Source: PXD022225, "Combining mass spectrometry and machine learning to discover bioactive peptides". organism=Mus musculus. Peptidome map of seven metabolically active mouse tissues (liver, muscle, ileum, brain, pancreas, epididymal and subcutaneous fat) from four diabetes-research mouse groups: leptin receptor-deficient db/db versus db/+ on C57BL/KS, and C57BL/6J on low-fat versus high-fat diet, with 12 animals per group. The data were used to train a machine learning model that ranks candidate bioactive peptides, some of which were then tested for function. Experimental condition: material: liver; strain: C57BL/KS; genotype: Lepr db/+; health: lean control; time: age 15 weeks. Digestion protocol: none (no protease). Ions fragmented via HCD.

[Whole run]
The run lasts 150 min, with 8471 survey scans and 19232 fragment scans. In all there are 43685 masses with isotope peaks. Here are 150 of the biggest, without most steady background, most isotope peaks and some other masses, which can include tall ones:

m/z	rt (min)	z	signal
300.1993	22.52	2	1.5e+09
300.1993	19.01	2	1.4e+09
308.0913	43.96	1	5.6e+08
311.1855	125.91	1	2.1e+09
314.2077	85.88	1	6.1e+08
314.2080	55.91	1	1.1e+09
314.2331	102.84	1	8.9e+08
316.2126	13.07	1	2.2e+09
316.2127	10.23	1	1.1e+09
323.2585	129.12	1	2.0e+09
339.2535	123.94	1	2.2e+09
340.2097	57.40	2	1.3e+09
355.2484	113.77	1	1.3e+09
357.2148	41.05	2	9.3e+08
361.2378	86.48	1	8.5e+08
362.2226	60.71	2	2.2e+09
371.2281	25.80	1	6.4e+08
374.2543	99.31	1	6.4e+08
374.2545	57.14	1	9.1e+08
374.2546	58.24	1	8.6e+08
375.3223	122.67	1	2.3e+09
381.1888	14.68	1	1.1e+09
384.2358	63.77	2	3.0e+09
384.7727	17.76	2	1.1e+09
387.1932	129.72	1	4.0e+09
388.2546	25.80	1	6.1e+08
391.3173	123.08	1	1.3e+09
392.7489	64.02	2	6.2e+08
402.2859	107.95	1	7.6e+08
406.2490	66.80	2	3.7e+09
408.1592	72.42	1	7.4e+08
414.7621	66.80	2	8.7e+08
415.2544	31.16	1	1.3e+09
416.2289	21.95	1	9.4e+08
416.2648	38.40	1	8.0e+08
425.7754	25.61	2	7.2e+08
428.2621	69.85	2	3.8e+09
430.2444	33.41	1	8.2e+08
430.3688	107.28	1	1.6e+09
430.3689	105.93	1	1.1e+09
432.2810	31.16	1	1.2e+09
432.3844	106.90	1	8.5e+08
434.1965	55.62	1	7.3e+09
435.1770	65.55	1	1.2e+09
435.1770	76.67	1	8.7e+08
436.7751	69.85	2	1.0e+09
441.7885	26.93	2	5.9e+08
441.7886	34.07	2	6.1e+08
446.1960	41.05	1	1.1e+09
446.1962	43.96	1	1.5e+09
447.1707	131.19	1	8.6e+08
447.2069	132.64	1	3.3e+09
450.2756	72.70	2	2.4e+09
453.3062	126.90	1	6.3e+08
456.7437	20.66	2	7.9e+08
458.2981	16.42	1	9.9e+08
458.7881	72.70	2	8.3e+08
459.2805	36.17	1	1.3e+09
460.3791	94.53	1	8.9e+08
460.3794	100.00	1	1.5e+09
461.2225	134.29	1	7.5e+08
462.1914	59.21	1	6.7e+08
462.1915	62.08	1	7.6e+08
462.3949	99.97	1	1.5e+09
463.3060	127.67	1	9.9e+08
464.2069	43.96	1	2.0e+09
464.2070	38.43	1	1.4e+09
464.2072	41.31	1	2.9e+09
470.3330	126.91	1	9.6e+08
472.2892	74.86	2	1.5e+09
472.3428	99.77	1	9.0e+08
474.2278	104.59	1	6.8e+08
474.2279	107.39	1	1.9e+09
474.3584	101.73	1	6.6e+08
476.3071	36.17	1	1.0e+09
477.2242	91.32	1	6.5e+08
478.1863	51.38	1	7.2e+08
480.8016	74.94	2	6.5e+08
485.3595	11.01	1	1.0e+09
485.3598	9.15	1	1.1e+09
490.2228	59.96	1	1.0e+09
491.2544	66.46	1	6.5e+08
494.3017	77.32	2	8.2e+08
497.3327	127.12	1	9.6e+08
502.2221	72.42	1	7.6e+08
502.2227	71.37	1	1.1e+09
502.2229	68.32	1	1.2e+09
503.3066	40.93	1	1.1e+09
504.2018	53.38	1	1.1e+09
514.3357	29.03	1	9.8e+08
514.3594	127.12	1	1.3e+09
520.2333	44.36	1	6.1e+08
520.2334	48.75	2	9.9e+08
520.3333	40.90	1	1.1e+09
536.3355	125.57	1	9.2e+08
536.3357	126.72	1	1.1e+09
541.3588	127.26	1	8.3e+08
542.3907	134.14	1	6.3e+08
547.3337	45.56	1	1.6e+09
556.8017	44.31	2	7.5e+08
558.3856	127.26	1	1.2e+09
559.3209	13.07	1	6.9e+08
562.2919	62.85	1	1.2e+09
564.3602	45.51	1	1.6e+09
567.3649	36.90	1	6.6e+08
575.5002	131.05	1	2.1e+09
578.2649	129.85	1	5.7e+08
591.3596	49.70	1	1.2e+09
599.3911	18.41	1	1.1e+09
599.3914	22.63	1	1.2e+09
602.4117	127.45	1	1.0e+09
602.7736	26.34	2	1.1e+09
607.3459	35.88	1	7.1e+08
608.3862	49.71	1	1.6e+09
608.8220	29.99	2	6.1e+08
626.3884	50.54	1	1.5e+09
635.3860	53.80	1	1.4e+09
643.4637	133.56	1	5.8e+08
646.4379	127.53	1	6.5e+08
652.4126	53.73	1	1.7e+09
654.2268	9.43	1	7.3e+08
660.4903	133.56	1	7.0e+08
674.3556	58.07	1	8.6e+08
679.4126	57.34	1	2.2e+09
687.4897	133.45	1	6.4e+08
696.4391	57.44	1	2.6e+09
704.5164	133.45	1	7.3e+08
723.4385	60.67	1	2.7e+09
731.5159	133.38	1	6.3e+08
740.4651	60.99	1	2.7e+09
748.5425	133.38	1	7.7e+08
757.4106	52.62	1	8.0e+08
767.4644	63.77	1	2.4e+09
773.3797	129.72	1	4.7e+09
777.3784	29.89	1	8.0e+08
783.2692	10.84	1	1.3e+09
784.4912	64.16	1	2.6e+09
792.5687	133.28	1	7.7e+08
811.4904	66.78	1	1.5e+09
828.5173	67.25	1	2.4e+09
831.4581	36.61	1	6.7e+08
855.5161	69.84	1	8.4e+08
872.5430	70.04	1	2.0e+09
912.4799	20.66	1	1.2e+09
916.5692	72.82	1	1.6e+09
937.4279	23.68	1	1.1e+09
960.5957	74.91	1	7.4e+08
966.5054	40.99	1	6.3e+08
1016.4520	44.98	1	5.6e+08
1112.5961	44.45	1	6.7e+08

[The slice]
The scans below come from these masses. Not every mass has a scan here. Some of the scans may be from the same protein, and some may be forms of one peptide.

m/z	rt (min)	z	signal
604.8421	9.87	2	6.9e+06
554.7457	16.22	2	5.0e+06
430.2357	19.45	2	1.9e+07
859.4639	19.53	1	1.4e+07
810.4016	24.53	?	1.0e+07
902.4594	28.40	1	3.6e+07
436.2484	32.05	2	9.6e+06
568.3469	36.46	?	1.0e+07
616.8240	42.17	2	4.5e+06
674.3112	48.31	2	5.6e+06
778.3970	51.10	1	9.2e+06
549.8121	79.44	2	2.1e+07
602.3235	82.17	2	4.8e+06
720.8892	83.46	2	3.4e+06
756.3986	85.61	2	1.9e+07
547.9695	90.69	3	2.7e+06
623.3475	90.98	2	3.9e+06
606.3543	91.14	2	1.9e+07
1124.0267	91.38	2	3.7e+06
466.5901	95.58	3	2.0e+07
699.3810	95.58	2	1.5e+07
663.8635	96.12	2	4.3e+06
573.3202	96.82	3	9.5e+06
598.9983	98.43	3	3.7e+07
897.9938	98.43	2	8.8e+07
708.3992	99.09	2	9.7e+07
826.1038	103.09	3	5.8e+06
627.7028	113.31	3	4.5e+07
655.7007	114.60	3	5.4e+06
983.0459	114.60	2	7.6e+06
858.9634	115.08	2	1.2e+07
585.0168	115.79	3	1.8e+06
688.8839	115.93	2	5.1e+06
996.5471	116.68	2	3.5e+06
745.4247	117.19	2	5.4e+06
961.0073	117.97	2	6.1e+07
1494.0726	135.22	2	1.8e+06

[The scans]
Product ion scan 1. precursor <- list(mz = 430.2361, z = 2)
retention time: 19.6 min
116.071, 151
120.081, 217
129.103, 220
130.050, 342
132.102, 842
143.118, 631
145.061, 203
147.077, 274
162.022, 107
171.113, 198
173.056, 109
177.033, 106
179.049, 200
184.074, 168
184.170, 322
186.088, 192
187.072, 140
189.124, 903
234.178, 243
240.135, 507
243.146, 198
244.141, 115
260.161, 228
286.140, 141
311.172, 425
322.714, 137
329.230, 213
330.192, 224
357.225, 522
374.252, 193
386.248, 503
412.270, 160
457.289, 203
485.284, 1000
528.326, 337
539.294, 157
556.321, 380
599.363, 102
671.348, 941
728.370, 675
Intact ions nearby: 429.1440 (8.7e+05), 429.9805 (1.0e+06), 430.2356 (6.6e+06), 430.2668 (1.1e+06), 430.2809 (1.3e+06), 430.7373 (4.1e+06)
Annotated peaks:
m/z 132.102: y1
m/z 189.124: y2
m/z 244.141: b2
m/z 357.225: b3
m/z 485.284: b4
m/z 243.146: b4^2+
m/z 556.321: b5
m/z 671.348: b6
m/z 728.370: b7
m/z 171.113: y2-H2O
m/z 286.140: y3-H2O
m/z 539.294: b5-NH3
m/z 329.230: a3
m/z 457.289: a4
m/z 528.326: a5
m/z 145.061: int(DG-CO)
m/z 173.056: int(DG)
m/z 187.072: int(AD)
Shortlist: {"RSIQADGL": 0.90}

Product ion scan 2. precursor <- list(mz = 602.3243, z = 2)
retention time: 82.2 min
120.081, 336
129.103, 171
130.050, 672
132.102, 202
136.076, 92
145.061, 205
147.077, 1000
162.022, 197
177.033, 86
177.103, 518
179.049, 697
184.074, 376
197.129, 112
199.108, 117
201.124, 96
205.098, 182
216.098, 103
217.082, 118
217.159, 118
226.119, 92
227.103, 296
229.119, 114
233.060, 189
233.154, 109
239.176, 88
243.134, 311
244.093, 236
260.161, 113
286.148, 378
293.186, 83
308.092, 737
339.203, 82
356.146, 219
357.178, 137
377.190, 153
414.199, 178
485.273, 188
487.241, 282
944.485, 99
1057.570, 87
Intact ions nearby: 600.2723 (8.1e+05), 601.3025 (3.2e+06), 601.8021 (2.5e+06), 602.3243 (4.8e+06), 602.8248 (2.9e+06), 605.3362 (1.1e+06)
Annotated peaks:
m/z 147.077: y1
m/z 260.161: y2
m/z 485.273: y5
m/z 205.098: b2
m/z 944.485: b10
m/z 1057.570: b11
m/z 130.050: y1-NH3
m/z 243.134: y2-NH3
m/z 177.103: a2
m/z 226.119: int(PAG)
m/z 339.203: int(PAGL)
m/z 120.081: immonium F
Shortlist: {"GFGDLKTPAGLQ": 0.90}

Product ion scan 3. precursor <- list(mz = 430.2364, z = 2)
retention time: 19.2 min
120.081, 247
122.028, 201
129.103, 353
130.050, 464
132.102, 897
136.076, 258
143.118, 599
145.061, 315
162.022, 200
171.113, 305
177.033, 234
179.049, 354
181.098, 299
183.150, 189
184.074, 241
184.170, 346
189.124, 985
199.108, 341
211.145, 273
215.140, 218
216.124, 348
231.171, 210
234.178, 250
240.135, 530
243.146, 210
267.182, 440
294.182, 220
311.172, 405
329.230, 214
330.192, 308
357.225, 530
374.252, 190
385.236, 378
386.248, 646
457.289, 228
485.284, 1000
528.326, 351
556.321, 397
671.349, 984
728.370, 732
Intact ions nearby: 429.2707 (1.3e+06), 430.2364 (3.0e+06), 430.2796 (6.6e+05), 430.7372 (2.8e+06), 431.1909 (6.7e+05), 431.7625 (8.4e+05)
Same precursor as scan 1 and at about the same time. The peaks in common include scan 1's b3, b4, b4^2+, b5, b6, b7, y1 and y2.
Annotated peaks:
m/z 132.102: y1
m/z 189.124: y2
m/z 357.225: b3
m/z 485.284: b4
m/z 243.146: b4^2+
m/z 556.321: b5
m/z 671.349: b6
m/z 728.370: b7
m/z 171.113: y2-H2O
m/z 329.230: a3
m/z 457.289: a4
m/z 528.326: a5
Shortlist: {"RSIQADGL": 0.85, "none of these": 0.15}

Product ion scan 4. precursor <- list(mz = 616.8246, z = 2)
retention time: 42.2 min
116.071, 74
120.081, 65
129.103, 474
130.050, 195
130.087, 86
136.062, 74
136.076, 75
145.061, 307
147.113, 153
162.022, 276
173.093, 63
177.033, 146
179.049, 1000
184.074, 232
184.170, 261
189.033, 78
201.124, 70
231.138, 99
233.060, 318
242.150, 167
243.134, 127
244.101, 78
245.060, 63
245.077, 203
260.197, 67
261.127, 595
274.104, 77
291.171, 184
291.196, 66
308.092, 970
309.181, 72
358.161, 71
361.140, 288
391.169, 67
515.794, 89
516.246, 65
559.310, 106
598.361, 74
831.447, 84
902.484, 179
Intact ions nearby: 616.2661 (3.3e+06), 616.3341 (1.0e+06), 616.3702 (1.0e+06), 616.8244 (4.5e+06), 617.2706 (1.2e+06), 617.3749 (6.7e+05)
Annotated peaks:
m/z 147.113: y1
m/z 260.197: y2
m/z 831.447: y7
m/z 902.484: y8
m/z 515.794: y9^2+
m/z 559.310: y10^2+
m/z 129.103: y1-H2O
m/z 130.087: y1-NH3
Shortlist: {"DSKADDLDLLK": 0.90}

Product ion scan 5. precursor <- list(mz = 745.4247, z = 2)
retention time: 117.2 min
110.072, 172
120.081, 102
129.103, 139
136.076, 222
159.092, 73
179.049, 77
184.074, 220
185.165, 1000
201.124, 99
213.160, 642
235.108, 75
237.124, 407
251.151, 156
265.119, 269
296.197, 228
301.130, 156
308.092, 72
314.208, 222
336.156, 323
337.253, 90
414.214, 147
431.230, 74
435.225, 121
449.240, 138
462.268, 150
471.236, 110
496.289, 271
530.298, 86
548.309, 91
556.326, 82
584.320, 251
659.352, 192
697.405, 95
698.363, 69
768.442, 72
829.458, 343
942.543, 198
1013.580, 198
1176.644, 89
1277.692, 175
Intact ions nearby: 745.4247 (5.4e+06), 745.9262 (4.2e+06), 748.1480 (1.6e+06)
Annotated peaks:
m/z 496.289: y4
m/z 659.352: y5
m/z 829.458: y7
m/z 942.543: y8
m/z 1013.580: y9
m/z 1176.644: y10
m/z 1277.692: y11
m/z 213.160: b2
m/z 314.208: b3
m/z 548.309: b5
m/z 296.197: b3-H2O
m/z 530.298: b5-H2O
m/z 185.165: a2
m/z 201.124: int(VT)
m/z 235.108: int(YA)
m/z 237.124: int(TY-CO)
m/z 251.151: int(HL)
m/z 265.119: int(TY)
m/z 301.130: int(YH)
m/z 336.156: int(TYA)
m/z 414.214: int(IYH)
m/z 435.225: int(VTYA)
m/z 449.240: int(TYAL)
m/z 471.236: int(GIYH)
m/z 110.072: immonium H
m/z 136.076: immonium Y
Shortlist: {"IVTYALGIYHLNL": 0.99}

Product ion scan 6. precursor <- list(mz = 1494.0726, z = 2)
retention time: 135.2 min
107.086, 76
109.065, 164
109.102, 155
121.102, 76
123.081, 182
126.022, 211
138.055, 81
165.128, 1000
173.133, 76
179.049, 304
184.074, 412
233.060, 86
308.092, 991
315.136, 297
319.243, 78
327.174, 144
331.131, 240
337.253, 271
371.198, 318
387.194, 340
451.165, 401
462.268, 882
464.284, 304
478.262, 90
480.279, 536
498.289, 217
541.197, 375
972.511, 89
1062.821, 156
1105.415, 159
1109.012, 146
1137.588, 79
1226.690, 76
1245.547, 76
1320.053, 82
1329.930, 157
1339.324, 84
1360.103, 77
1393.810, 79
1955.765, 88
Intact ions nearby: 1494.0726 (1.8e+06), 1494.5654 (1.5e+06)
Annotated peaks: no assignments
Shortlist: unknown

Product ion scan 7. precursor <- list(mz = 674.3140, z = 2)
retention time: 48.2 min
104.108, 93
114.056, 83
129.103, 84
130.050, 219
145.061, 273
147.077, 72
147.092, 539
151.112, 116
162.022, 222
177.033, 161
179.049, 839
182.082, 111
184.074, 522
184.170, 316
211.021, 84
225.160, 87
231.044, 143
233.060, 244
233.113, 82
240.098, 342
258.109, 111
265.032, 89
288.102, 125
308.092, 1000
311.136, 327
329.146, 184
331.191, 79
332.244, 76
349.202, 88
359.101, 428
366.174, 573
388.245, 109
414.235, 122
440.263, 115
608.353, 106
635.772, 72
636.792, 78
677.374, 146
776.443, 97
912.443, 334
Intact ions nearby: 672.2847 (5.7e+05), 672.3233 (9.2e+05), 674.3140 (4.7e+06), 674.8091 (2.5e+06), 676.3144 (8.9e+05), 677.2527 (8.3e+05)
Annotated peaks:
m/z 182.082: y1
m/z 114.056: b1
m/z 258.109: b3
m/z 329.146: b4
m/z 240.098: b3-H2O
m/z 311.136: b4-H2O
Shortlist: {"[Acetyl]-AGSAVDSANHLTY": 0.90}

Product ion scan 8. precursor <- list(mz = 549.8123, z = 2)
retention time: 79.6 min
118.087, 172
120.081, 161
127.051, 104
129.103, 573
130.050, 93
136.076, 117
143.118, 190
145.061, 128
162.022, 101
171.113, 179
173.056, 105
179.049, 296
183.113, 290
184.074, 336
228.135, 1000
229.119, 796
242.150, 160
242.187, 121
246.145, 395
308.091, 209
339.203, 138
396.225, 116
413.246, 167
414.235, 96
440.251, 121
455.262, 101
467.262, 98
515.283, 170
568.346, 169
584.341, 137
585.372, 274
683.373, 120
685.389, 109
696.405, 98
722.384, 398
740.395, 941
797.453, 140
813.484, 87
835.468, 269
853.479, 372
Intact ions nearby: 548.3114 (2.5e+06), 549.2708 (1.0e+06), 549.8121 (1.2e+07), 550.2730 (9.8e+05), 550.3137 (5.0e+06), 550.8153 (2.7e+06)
Annotated peaks:
m/z 118.087: y1
m/z 246.145: y2
m/z 584.341: y6
m/z 685.389: y7
m/z 813.484: y8
m/z 173.056: b2
m/z 414.235: b4
m/z 515.283: b5
m/z 683.373: b7
m/z 740.395: b8
m/z 853.479: b9
m/z 228.135: y2-H2O
m/z 229.119: y2-NH3
m/z 396.225: b4-H2O
m/z 722.384: b8-H2O
m/z 835.468: b9-H2O
m/z 145.061: a2
m/z 143.118: int(GL-CO)
m/z 171.113: int(GL)
m/z 242.150: int(LQ)
m/z 242.187: int(LK)
m/z 339.203: int(PAGL)
m/z 467.262: int(PAGLQ)
Shortlist: {"GDLKTPAGLQV": 0.99}

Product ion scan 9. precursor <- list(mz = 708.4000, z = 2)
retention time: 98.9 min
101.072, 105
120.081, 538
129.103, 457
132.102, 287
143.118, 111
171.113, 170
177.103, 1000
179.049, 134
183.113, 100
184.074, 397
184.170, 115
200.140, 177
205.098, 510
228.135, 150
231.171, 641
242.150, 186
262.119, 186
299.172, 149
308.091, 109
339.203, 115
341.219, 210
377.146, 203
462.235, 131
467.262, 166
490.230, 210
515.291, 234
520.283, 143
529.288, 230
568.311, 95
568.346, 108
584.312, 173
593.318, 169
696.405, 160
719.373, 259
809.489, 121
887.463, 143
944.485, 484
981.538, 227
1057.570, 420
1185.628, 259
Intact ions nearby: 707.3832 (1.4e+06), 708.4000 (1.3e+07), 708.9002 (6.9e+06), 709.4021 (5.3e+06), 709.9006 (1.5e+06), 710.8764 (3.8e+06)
Compared with scan 2, this peptide measures about 212.15 Da heavier. The peaks in common include that scan's b2, b10 and b11.
Annotated peaks:
m/z 132.102: y1
m/z 231.171: y2
m/z 205.098: b2
m/z 262.119: b3
m/z 377.146: b4
m/z 490.230: b5
m/z 719.373: b7
m/z 887.463: b9
m/z 944.485: b10
m/z 1057.570: b11
m/z 529.288: b11^2+
m/z 1185.628: b12
m/z 593.318: b12^2+
m/z 341.219: y3-H2O
m/z 520.283: b11-H2O^2+
m/z 584.312: b12-H2O^2+
m/z 177.103: a2
m/z 462.235: a5
m/z 143.118: int(GL-CO)
m/z 171.113: int(GL)
m/z 200.140: int(QV-CO)
m/z 228.135: int(QV)
m/z 242.150: int(LQ)
m/z 299.172: int(GLQ)
m/z 339.203: int(PAGL)
m/z 467.262: int(PAGLQ)
m/z 101.072: immonium Q
m/z 120.081: immonium F
Shortlist: {"GFGDLKTPAGLQVL": 0.99}

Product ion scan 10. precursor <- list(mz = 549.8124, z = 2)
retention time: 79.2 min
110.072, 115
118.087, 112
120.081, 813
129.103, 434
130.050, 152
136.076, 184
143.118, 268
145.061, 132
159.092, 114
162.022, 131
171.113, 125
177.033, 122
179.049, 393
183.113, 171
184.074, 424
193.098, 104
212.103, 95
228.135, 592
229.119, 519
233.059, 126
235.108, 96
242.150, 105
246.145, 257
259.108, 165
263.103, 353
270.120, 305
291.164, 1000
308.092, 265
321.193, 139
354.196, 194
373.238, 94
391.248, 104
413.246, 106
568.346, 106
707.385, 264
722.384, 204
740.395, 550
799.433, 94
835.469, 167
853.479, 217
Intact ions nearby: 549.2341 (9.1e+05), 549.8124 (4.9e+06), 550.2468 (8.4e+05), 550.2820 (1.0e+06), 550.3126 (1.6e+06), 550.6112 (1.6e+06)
Same precursor as scan 8 and at about the same time. The peaks in common include that scan's b8, b9, y1 and y2.
Annotated peaks:
m/z 118.087: y1
m/z 246.145: y2
m/z 740.395: b8
m/z 853.479: b9
m/z 228.135: y2-H2O
m/z 229.119: y2-NH3
m/z 722.384: b8-H2O
m/z 835.469: b9-H2O
m/z 145.061: a2
m/z 242.150: int(AGL)
Shortlist: {"GDLKTPAGLQV": 0.90}

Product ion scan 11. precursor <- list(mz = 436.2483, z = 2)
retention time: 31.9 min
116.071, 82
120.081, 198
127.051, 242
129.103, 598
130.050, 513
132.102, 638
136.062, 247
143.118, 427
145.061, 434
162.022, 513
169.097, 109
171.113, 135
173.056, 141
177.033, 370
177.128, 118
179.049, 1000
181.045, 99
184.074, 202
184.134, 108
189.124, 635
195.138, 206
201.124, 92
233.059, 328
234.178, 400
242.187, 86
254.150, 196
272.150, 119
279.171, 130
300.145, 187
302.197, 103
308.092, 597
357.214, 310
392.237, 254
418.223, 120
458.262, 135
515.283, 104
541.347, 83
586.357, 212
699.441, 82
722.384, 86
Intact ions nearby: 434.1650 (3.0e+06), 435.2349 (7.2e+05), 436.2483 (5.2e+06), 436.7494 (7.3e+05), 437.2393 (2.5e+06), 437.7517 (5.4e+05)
Against scan 8, the neutral mass is about 227.13 Da lighter. Recurring here: that scan's b2 and b5. Shifted by that mass: scan 8's y6 to 357.214 (y4 here), y7 to 458.262 (y5 here), y8 to 586.357 (y6 here).
Annotated peaks:
m/z 132.102: y1
m/z 189.124: y2
m/z 357.214: y4
m/z 458.262: y5
m/z 586.357: y6
m/z 699.441: y7
m/z 173.056: b2
m/z 515.283: b5
m/z 171.113: y2-H2O
m/z 722.384: b8-H2O
m/z 145.061: a2
Shortlist: {"GDLKTPAGL": 0.99}

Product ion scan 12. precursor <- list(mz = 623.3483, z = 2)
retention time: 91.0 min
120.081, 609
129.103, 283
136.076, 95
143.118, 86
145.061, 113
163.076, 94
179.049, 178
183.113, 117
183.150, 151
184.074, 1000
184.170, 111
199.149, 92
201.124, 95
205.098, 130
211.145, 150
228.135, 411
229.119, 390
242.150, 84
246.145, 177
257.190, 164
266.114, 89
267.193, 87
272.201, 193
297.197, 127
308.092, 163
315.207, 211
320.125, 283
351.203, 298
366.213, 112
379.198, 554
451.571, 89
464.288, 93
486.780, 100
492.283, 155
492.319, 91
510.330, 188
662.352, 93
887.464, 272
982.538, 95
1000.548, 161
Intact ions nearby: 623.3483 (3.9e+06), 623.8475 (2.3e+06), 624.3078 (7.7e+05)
Against scan 10, the neutral mass is about 147.07 Da heavier. Recurring here: scan 10's y2. Moved by the same mass: that scan's b8 to 887.464 (b9 here), b9 to 1000.548 (b10 here).
Annotated peaks:
m/z 246.145: y2
m/z 205.098: b2
m/z 320.125: b3
m/z 662.352: b6
m/z 887.464: b9
m/z 1000.548: b10
m/z 228.135: y2-H2O
m/z 229.119: y2-NH3
m/z 982.538: b10-H2O
m/z 242.150: int(AGL)
m/z 120.081: immonium F
Shortlist: {"FGDLKTPAGLQV": 0.90}

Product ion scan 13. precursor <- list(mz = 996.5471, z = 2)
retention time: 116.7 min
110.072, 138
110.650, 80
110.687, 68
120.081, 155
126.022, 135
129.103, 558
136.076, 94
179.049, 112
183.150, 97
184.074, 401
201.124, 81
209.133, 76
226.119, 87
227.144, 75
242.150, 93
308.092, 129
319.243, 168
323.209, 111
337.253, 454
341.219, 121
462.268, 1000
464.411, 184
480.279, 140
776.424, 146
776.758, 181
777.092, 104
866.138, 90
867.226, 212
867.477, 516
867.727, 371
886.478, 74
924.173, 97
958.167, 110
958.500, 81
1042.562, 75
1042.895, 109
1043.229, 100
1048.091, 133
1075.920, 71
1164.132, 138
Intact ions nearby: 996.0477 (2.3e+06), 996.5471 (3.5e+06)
Annotated peaks: no assignments
Shortlist: unknown

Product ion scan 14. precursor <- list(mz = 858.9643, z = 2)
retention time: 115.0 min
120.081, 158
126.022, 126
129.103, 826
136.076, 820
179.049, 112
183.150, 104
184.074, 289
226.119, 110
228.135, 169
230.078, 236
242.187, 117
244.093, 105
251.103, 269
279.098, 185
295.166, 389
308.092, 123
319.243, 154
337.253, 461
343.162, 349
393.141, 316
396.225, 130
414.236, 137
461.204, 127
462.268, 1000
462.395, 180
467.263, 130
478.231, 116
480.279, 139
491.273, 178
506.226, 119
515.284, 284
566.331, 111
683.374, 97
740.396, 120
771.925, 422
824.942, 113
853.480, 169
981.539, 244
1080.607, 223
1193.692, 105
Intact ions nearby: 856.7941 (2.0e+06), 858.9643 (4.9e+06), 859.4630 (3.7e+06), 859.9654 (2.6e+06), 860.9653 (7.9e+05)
Relative to scan 8, the neutral mass is about 618.30 Da heavier. Recurring here: scan 8's b4, b5, b7, b8 and b9.
Annotated peaks:
m/z 295.166: y2
m/z 414.236: b4
m/z 515.284: b5
m/z 683.374: b7
m/z 740.396: b8
m/z 853.480: b9
m/z 981.539: b10
m/z 491.273: b10^2+
m/z 1080.607: b11
m/z 1193.692: b12
m/z 506.226: y4-H2O
m/z 396.225: b4-H2O
m/z 226.119: int(PAG)
m/z 343.162: int(LND)
m/z 393.141: int(NDY)
m/z 467.263: int(PAGLQ)
m/z 566.331: int(PAGLQV)
m/z 136.076: immonium Y
Shortlist: {"GDLKTPAGLQVLNDYL": 0.99}

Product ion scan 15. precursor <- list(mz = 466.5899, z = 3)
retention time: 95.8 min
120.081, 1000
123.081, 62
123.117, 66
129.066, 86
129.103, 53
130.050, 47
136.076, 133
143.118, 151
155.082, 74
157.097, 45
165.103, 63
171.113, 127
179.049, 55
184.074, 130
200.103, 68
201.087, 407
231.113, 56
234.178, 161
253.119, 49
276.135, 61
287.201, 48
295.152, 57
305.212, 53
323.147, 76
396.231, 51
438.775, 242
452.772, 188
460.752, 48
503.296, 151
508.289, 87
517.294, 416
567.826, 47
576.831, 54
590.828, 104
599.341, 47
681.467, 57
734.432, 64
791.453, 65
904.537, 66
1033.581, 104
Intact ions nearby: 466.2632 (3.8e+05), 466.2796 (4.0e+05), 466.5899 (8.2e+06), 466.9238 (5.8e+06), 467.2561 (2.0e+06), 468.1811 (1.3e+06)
Annotated peaks:
m/z 129.066: b2
m/z 323.147: b4
m/z 734.432: b8
m/z 791.453: b9
m/z 396.231: b9^2+
m/z 904.537: b10
m/z 452.772: b10^2+
m/z 1033.581: b11
m/z 517.294: b11^2+
m/z 590.828: b12^2+
m/z 200.103: y2-H2O
m/z 201.087: y2-NH3
m/z 508.289: b11-H2O^2+
m/z 295.152: a4
m/z 143.118: int(LG-CO)
m/z 171.113: int(LG)
m/z 276.135: int(FQ)
m/z 120.081: immonium F
Shortlist: {"AGGHKLGLGLEFQA": 0.99}

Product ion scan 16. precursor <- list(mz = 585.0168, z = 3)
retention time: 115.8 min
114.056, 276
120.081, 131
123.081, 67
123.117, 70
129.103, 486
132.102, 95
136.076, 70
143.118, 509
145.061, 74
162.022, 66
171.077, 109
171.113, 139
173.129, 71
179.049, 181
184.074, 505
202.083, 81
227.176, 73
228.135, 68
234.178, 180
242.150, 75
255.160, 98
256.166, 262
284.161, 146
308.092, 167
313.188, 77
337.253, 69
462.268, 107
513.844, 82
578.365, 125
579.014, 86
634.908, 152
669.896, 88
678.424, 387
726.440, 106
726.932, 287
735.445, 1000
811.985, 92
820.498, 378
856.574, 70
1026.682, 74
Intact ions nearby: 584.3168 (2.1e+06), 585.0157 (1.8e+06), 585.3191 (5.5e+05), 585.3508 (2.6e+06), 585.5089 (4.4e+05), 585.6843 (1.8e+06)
Annotated peaks:
m/z 132.102: y1
m/z 856.574: y7
m/z 1026.682: y9
m/z 513.844: y9^2+
m/z 578.365: y10^2+
m/z 634.908: y11^2+
m/z 678.424: y12^2+
m/z 735.445: y13^2+
m/z 820.498: y15^2+
m/z 114.056: b1
m/z 171.077: b2
m/z 284.161: b3
m/z 313.188: y3-H2O
m/z 726.440: y13-H2O^2+
m/z 726.932: y13-NH3^2+
m/z 811.985: y15-NH3^2+
m/z 256.166: a3
m/z 579.014: precursor-H2O^3+
m/z 143.118: int(GL-CO)
m/z 171.113: int(GL)
m/z 184.074: int(NS-H2O)
m/z 202.083: int(NS)
m/z 228.135: int(LN)
m/z 242.150: int(IQ)
Shortlist: {"[Acetyl]-AGLNSLEAVKRKIQAL": 0.99}

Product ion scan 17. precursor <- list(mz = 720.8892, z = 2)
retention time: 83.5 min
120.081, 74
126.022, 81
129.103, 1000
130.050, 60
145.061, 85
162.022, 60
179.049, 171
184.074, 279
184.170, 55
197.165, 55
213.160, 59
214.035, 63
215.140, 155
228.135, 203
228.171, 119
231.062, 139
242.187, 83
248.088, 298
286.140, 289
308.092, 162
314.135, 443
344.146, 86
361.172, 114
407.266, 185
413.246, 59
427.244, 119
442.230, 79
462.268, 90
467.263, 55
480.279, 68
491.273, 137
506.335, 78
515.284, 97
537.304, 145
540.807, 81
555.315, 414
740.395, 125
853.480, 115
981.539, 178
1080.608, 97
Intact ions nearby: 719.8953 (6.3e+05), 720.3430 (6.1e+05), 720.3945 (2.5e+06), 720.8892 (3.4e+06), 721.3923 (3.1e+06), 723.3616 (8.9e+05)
Against scan 14, the neutral mass is about 276.15 Da lighter. The peaks in common include scan 14's b5, b8, b9, b10, b10^2+ and b11.
Annotated peaks:
m/z 248.088: y2
m/z 361.172: y3
m/z 286.140: b3
m/z 515.284: b5
m/z 740.395: b8
m/z 853.480: b9
m/z 427.244: b9^2+
m/z 981.539: b10
m/z 491.273: b10^2+
m/z 1080.608: b11
m/z 540.807: b11^2+
m/z 231.062: y2-NH3
m/z 344.146: y3-NH3
m/z 442.230: y4-H2O
m/z 145.061: a2
m/z 467.263: int(PAGLQ)
Shortlist: {"GDLKTPAGLQVLND": 0.99}

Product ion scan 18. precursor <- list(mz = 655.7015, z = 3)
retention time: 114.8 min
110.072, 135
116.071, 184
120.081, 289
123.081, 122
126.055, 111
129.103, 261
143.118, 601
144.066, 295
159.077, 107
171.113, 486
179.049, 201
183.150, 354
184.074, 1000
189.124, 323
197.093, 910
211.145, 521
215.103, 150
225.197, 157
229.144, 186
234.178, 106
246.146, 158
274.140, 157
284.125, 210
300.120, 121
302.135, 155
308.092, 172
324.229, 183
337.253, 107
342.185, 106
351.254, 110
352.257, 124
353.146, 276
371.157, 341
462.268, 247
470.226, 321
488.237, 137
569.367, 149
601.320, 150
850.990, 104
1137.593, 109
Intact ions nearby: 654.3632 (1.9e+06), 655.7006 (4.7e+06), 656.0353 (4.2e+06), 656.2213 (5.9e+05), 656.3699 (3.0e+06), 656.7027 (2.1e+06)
Annotated peaks:
m/z 189.124: y2
m/z 246.146: y3
m/z 569.367: y6
m/z 144.066: b1
m/z 215.103: b2
m/z 302.135: b3
m/z 488.237: b5
m/z 601.320: b6
m/z 1137.593: b11
m/z 171.113: y2-H2O
m/z 197.093: b2-H2O
m/z 284.125: b3-H2O
m/z 371.157: b4-H2O
m/z 470.226: b5-H2O
m/z 116.071: a1
m/z 274.140: a3
m/z 324.229: int(PLI)
m/z 342.185: int(MPL)
m/z 110.072: immonium H
Shortlist: {"[Acetyl]-TASSVLLHTGQKMPLIGLG": 0.99}

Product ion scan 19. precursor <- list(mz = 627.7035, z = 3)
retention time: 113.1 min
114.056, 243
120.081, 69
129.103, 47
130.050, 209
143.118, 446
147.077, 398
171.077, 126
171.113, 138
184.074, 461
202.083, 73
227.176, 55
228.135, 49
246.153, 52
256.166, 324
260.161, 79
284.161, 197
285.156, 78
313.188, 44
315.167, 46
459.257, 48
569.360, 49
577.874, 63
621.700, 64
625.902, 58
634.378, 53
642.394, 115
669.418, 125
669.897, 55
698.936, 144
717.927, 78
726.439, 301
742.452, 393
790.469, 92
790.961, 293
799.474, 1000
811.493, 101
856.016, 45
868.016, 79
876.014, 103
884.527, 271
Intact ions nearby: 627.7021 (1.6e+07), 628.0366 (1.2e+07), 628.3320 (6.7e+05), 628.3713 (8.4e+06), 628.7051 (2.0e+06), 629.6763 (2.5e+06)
Against scan 16, the neutral mass is about 128.06 Da heavier. Recurring here: that scan's b1, b2 and b3. Moved by the same mass, divided by the ion's charge: scan 16's y1 to 260.161 (y2 here), y9^2+ to 577.874 (y10^2+ here), y10^2+ to 642.394 (y11^2+ here), y11^2+ to 698.936 (y12^2+ here), y12^2+ to 742.452 (y13^2+ here).
Annotated peaks:
m/z 147.077: y1
m/z 260.161: y2
m/z 459.257: y4
m/z 577.874: y10^2+
m/z 642.394: y11^2+
m/z 698.936: y12^2+
m/z 742.452: y13^2+
m/z 799.474: y14^2+
m/z 856.016: y15^2+
m/z 884.527: y16^2+
m/z 114.056: b1
m/z 171.077: b2
m/z 284.161: b3
m/z 868.016: b16^2+
m/z 130.050: y1-NH3
m/z 313.188: y3-H2O
m/z 569.360: y10-NH3^2+
m/z 790.469: y14-H2O^2+
m/z 790.961: y14-NH3^2+
m/z 876.014: y16-NH3^2+
m/z 256.166: a3
m/z 621.700: precursor-H2O^3+
m/z 143.118: int(GL-CO)
m/z 171.113: int(GL)
m/z 184.074: int(NS-H2O)
m/z 202.083: int(NS)
m/z 228.135: int(LN)
m/z 285.156: int(GLN)
m/z 315.167: int(LNS)
Shortlist: {"[Acetyl]-AGLNSLEAVKRKIQALQ": 0.99}

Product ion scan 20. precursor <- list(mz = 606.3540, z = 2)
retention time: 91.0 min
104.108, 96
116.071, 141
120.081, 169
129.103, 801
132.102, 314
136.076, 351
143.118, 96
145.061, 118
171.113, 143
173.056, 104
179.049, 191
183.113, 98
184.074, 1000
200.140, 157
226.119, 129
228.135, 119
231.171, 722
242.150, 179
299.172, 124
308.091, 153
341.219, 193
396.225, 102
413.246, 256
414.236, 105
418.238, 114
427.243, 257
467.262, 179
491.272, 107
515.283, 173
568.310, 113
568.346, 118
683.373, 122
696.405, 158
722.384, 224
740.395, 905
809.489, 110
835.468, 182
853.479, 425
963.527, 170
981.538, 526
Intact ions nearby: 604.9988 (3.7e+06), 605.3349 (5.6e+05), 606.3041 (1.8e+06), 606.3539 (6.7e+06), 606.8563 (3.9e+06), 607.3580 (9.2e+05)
Relative to scan 10, the neutral mass is about 113.08 Da heavier. Recurring here: scan 10's b8 and b9. Moved by the same mass: that scan's y1 to 231.171 (y2 here).
Annotated peaks:
m/z 132.102: y1
m/z 231.171: y2
m/z 173.056: b2
m/z 414.236: b4
m/z 515.283: b5
m/z 683.373: b7
m/z 740.395: b8
m/z 853.479: b9
m/z 427.243: b9^2+
m/z 981.538: b10
m/z 491.272: b10^2+
m/z 341.219: y3-H2O
m/z 396.225: b4-H2O
m/z 722.384: b8-H2O
m/z 835.468: b9-H2O
m/z 418.238: b9-H2O^2+
m/z 963.527: b10-H2O
m/z 145.061: a2
m/z 143.118: int(GL-CO)
m/z 171.113: int(GL)
m/z 200.140: int(QV-CO)
m/z 226.119: int(PAG)
m/z 228.135: int(QV)
m/z 242.150: int(LQ)
m/z 299.172: int(GLQ)
m/z 467.262: int(PAGLQ)
Shortlist: {"GDLKTPAGLQVL": 0.99}

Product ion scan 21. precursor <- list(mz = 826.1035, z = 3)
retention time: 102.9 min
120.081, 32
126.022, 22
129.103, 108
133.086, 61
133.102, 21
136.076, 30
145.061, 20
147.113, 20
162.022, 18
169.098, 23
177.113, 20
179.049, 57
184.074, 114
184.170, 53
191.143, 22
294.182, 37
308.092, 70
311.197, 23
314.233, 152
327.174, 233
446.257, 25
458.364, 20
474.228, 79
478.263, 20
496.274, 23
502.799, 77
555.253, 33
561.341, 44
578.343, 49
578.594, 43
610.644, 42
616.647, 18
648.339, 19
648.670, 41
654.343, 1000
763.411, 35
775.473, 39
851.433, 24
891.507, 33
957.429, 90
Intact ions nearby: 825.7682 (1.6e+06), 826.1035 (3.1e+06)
Annotated peaks: no assignments
Shortlist: unknown

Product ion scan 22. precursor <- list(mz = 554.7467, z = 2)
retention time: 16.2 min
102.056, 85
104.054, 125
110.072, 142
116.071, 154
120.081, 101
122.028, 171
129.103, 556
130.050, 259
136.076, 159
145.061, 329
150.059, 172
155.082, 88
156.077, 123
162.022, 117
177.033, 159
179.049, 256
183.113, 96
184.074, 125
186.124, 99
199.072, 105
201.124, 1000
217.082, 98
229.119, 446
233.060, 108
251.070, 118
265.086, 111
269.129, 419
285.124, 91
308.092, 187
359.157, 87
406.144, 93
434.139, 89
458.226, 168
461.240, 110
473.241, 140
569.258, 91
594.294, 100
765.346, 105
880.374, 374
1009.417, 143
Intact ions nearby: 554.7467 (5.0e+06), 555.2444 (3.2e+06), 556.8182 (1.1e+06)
Annotated peaks:
m/z 150.059: y1
m/z 265.086: y2
m/z 765.346: y7
m/z 880.374: y8
m/z 1009.417: y9
m/z 229.119: b2
m/z 569.258: b5-H2O
m/z 201.124: a2
m/z 359.157: int(DDK)
m/z 458.226: int(DDKV)
m/z 102.056: immonium E
m/z 104.054: immonium M
Shortlist: {"VEDDKVGTDM": 0.99}

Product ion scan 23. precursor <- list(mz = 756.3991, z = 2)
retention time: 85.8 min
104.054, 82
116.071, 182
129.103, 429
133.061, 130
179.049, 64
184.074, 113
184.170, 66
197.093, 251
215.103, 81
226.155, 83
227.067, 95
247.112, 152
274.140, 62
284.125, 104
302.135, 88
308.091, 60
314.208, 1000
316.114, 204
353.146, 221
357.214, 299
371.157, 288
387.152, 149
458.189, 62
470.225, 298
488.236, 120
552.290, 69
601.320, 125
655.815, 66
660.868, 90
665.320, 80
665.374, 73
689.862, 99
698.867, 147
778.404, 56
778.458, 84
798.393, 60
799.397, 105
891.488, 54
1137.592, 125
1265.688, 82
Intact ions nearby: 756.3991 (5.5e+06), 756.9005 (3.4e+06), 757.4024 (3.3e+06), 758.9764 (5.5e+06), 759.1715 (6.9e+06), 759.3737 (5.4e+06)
Relative to scan 18, the neutral mass is about 453.30 Da lighter. The peaks in common include scan 18's b2, b3, b5, b6 and b11. Shifted by that mass: that scan's y6 to 116.071 (y1 here).
Annotated peaks:
m/z 116.071: y1
m/z 247.112: y2
m/z 798.393: y7
m/z 215.103: b2
m/z 302.135: b3
m/z 488.236: b5
m/z 601.320: b6
m/z 1137.592: b11
m/z 1265.688: b12
m/z 698.867: b13^2+
m/z 197.093: b2-H2O
m/z 284.125: b3-H2O
m/z 371.157: b4-H2O
m/z 470.225: b5-H2O
m/z 689.862: b13-H2O^2+
m/z 274.140: a3
m/z 104.054: immonium M
Shortlist: {"[Acetyl]-TASSVLLHTGQKMP": 0.99}

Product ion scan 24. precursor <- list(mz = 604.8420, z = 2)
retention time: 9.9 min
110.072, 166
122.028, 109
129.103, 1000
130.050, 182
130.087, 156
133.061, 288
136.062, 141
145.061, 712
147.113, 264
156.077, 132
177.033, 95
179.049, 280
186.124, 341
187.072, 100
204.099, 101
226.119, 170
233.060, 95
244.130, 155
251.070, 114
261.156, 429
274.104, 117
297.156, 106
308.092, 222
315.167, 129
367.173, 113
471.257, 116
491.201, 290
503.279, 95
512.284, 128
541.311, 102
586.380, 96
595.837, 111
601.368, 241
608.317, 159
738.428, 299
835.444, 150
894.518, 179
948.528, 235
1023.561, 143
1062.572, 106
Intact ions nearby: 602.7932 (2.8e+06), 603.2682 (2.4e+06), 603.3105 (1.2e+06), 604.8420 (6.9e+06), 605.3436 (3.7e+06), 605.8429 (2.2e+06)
Annotated peaks:
m/z 147.113: y1
m/z 261.156: y2
m/z 601.368: y6
m/z 738.428: y7
m/z 894.518: y9
m/z 1023.561: y10
m/z 512.284: y10^2+
m/z 186.124: b2
m/z 315.167: b3
m/z 471.257: b5
m/z 608.317: b6
m/z 835.444: b9
m/z 948.528: b10
m/z 1062.572: b11
m/z 129.103: y1-H2O
m/z 130.087: y1-NH3
m/z 244.130: y2-NH3
m/z 503.279: y10-H2O^2+
m/z 297.156: b3-H2O
m/z 595.837: precursor-H2O^2+
m/z 187.072: int(EG)
m/z 110.072: immonium H
Shortlist: {"GKEGVHGGLINK": 0.99}

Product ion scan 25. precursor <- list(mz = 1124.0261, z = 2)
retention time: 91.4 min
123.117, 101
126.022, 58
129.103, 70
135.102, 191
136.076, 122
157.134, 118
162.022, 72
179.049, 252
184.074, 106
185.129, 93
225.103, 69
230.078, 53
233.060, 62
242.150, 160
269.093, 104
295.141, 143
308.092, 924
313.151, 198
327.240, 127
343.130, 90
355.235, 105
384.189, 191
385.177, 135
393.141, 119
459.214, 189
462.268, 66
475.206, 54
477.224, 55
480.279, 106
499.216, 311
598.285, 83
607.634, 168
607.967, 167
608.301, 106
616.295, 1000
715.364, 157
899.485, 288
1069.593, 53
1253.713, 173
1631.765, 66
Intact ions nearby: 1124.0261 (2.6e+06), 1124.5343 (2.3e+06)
Annotated peaks:
m/z 616.295: y6
m/z 715.364: y7
m/z 230.078: b2
m/z 393.141: b3
m/z 1631.765: b14
m/z 598.285: y6-H2O
m/z 295.141: int(PSQ-H2O)
m/z 313.151: int(PSQ)
m/z 384.189: int(PSQA)
m/z 499.216: int(PSQAD)
m/z 136.076: immonium Y
Shortlist: {"NDYLADKSYIEGYVPSQADV": 0.60, "none of these": 0.40}

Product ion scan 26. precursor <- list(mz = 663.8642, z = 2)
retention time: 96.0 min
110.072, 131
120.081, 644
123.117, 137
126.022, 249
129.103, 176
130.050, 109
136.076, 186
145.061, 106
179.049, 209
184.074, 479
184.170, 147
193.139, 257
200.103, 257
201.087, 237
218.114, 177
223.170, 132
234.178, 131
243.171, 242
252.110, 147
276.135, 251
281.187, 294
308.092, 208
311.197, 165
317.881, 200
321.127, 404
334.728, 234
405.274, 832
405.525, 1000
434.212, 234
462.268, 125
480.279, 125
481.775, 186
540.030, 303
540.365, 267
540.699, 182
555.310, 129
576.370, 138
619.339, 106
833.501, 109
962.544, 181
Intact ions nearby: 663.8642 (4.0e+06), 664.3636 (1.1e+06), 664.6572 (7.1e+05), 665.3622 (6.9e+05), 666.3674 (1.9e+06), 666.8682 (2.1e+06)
Compared with scan 15, this peptide measures about 71.03 Da lighter. Moved by the same mass, divided by the ion's charge: that scan's b4 to 252.110 (b3 here), b10 to 833.501 (b9 here), b11 to 962.544 (b10 here), b11^2+ to 481.775 (b10^2+ here), b12^2+ to 555.310 (b11^2+ here).
Annotated peaks:
m/z 218.114: y2
m/z 252.110: b3
m/z 833.501: b9
m/z 962.544: b10
m/z 481.775: b10^2+
m/z 555.310: b11^2+
m/z 619.339: b12^2+
m/z 200.103: y2-H2O
m/z 201.087: y2-NH3
m/z 110.072: immonium H
m/z 120.081: immonium F
Shortlist: {"GGHKLGLGLEFQA": 0.90}

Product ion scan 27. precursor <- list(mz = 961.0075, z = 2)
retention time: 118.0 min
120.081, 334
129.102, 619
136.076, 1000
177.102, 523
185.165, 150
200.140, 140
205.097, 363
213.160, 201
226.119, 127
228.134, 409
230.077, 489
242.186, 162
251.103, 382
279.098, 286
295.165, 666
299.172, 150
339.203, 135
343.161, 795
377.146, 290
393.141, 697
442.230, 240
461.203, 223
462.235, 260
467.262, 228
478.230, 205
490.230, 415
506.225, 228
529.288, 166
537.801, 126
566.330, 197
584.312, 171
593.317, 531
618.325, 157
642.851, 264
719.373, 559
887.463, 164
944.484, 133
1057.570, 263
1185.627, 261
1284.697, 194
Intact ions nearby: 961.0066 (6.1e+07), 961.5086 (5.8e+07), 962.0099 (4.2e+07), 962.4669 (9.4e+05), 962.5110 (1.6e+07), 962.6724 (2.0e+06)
Against scan 14, the neutral mass is about 204.09 Da heavier. Recurring here: scan 14's y2. Shifted by that mass: that scan's b4 to 618.325 (b6 here), b5 to 719.373 (b7 here), b7 to 887.463 (b9 here), b8 to 944.484 (b10 here), b9 to 1057.570 (b11 here).
Annotated peaks:
m/z 295.165: y2
m/z 205.097: b2
m/z 377.146: b4
m/z 490.230: b5
m/z 618.325: b6
m/z 719.373: b7
m/z 887.463: b9
m/z 944.484: b10
m/z 1057.570: b11
m/z 529.288: b11^2+
m/z 1185.627: b12
m/z 593.317: b12^2+
m/z 1284.697: b13
m/z 642.851: b13^2+
m/z 506.225: y4-H2O
m/z 584.312: b12-H2O^2+
m/z 177.102: a2
m/z 462.235: a5
m/z 185.165: int(VL-CO)
m/z 200.140: int(QV-CO)
m/z 213.160: int(VL)
m/z 226.119: int(PAG)
m/z 228.134: int(QV)
m/z 230.077: int(ND)
m/z 242.186: int(LK)
m/z 251.103: int(DY-CO)
m/z 279.098: int(DY)
m/z 299.172: int(GLQ)
m/z 339.203: int(PAGL)
m/z 343.161: int(LND)
m/z 393.141: int(NDY)
m/z 442.230: int(VLND)
m/z 467.262: int(PAGLQ)
m/z 566.330: int(PAGLQV)
m/z 120.081: immonium F
m/z 136.076: immonium Y
Shortlist: {"GFGDLKTPAGLQVLNDYL": 0.99}

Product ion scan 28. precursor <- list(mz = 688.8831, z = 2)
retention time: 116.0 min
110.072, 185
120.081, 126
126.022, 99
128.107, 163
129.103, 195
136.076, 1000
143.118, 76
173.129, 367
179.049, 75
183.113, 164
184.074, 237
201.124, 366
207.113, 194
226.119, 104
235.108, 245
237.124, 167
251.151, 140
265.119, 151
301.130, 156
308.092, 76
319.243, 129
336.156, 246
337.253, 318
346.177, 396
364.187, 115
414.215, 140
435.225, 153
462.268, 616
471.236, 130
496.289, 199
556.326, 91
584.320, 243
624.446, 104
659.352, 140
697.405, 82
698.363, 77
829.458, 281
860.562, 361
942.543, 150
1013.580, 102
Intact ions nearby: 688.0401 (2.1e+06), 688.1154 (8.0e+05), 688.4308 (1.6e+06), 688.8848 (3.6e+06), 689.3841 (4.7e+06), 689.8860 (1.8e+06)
Relative to scan 5, this peptide measures about 113.08 Da lighter. Shared peaks include scan 5's y4, y5, y7, y8 and y9. Moved by the same mass: scan 5's b3 to 201.124 (b2 here), b5 to 435.225 (b4 here).
Annotated peaks:
m/z 496.289: y4
m/z 659.352: y5
m/z 829.458: y7
m/z 942.543: y8
m/z 1013.580: y9
m/z 201.124: b2
m/z 364.187: b3
m/z 435.225: b4
m/z 183.113: b2-H2O
m/z 346.177: b3-H2O
m/z 173.129: a2
m/z 207.113: int(YA-CO)
m/z 235.108: int(YA)
m/z 237.124: int(TY-CO)
m/z 251.151: int(HL)
m/z 265.119: int(TY)
m/z 301.130: int(YH)
m/z 336.156: int(TYA)
m/z 414.215: int(IYH)
m/z 471.236: int(GIYH)
m/z 110.072: immonium H
m/z 136.076: immonium Y
Shortlist: {"VTYALGIYHLNL": 0.99}

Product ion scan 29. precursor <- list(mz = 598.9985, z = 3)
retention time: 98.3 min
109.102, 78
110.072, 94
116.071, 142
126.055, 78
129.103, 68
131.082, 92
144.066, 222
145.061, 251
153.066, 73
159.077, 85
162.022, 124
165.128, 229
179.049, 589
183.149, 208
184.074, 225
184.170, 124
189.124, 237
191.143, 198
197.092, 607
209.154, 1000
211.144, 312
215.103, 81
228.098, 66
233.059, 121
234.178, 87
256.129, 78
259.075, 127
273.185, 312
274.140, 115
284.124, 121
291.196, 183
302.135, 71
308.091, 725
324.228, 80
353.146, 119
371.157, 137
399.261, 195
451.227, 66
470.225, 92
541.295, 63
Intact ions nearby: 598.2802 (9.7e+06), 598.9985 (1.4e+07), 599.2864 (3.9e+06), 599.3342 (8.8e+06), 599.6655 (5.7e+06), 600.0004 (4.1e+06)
Against scan 18, this peptide measures about 170.11 Da lighter. Recurring here: scan 18's b1, b2, b3 and y2. Shifted by that mass: scan 18's y6 to 399.261 (y4 here).
Annotated peaks:
m/z 189.124: y2
m/z 399.261: y4
m/z 541.295: y10^2+
m/z 144.066: b1
m/z 215.103: b2
m/z 302.135: b3
m/z 197.092: b2-H2O
m/z 284.124: b3-H2O
m/z 371.157: b4-H2O
m/z 470.225: b5-H2O
m/z 116.071: a1
m/z 274.140: a3
m/z 324.228: int(PLI)
m/z 110.072: immonium H
Shortlist: {"[Acetyl]-TASSVLLHTGQKMPLIG": 0.90}

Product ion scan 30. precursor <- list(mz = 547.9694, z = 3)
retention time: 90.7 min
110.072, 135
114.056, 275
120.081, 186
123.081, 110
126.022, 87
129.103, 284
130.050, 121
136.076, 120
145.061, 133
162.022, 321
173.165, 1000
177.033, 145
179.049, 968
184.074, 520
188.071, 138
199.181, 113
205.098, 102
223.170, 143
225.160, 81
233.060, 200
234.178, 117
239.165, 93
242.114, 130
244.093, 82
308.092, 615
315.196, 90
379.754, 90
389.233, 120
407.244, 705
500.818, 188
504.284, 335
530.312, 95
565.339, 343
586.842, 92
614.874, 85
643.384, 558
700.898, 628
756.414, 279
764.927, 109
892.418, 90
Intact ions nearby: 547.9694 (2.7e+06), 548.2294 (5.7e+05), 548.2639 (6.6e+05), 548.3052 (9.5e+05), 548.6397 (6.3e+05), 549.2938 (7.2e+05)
Annotated peaks:
m/z 379.754: y6^2+
m/z 500.818: y8^2+
m/z 565.339: y9^2+
m/z 614.874: y10^2+
m/z 643.384: y11^2+
m/z 700.898: y12^2+
m/z 764.927: y13^2+
m/z 114.056: b1
m/z 242.114: b2
m/z 756.414: y13-NH3^2+
Shortlist: {"[Acetyl]-AQDGVELEKSVRRL": 0.99}

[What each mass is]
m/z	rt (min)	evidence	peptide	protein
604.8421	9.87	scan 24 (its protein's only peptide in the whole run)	GKEGVHGGLINK	Pfn1 (rests on one peptide)
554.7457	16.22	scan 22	VEDDKVGTDM	Eef1b
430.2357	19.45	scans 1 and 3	RSIQADGL	Eef1b
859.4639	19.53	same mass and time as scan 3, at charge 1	RSIQADGL	Eef1b
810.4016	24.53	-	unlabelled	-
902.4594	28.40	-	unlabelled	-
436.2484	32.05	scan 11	GDLKTPAGL	Eef1b
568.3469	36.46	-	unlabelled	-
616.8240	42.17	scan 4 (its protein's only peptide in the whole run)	DSKADDLDLLK	Cd163 (rests on one peptide)
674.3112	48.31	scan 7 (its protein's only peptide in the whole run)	[Acetyl]-AGSAVDSANHLTY	Syk (rests on one peptide)
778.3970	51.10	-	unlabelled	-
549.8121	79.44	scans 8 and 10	GDLKTPAGLQV	Eef1b
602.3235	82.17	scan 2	GFGDLKTPAGLQ	Eef1b
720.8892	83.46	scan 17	GDLKTPAGLQVLND	Eef1b
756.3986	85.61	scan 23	[Acetyl]-TASSVLLHTGQKMP	Akr1a1
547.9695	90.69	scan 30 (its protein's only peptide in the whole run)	[Acetyl]-AQDGVELEKSVRRL	Shfl (rests on one peptide)
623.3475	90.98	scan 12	FGDLKTPAGLQV	Eef1b
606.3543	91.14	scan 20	GDLKTPAGLQVL	Eef1b
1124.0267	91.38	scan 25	NDYLADKSYIEGYVPSQADV (uncertain)	Eef1b, if the peptide is right
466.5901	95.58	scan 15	AGGHKLGLGLEFQA	Vdac1
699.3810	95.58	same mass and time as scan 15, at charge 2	AGGHKLGLGLEFQA	Vdac1
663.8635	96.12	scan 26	GGHKLGLGLEFQA	Vdac1
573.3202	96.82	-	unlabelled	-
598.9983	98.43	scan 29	[Acetyl]-TASSVLLHTGQKMPLIG	Akr1a1
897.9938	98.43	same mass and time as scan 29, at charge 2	[Acetyl]-TASSVLLHTGQKMPLIG	Akr1a1
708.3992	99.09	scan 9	GFGDLKTPAGLQVL	Eef1b
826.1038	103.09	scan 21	unlabelled	-
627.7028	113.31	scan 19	[Acetyl]-AGLNSLEAVKRKIQALQ	Tpm4
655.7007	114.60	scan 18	[Acetyl]-TASSVLLHTGQKMPLIGLG	Akr1a1
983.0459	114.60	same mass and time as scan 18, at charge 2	[Acetyl]-TASSVLLHTGQKMPLIGLG	Akr1a1
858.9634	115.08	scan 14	GDLKTPAGLQVLNDYL	Eef1b
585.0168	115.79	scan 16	[Acetyl]-AGLNSLEAVKRKIQAL	Tpm4
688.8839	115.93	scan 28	VTYALGIYHLNL	Rer1
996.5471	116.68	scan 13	unlabelled	-
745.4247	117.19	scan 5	IVTYALGIYHLNL	Rer1
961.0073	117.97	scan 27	GFGDLKTPAGLQVLNDYL	Eef1b
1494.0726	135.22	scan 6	unlabelled	-

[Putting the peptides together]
- Scans 1, 2, 3, 8, 9, 10, 11, 12, 14, 17, 20, 22 and 27: 11 peptides of Elongation factor 1-beta (Eef1b, O70251). These scans cover residues 2-19, 163-170 and 193-202 of its 225 residues. Scan 25 may belong here too.
- Scans 5 and 28: 2 peptides of Protein RER1 (Rer1, Q9CQU3). These scans cover residues 66-78 of its 196 residues.
- Scans 15 and 26: 2 peptides of Non-selective voltage-gated ion channel VDAC1 (Vdac1, Q60932). These scans cover residues 283-296 of its 296 residues.
- Scans 16 and 19: 2 peptides of Tropomyosin alpha-4 chain (Tpm4, Q6IRU2). These scans cover residues 2-18 of its 248 residues.
- Scans 18, 23 and 29: 3 peptides of Aldo-keto reductase family 1 member A1 (Akr1a1, Q9JII6). These scans cover residues 2-20 of its 325 residues.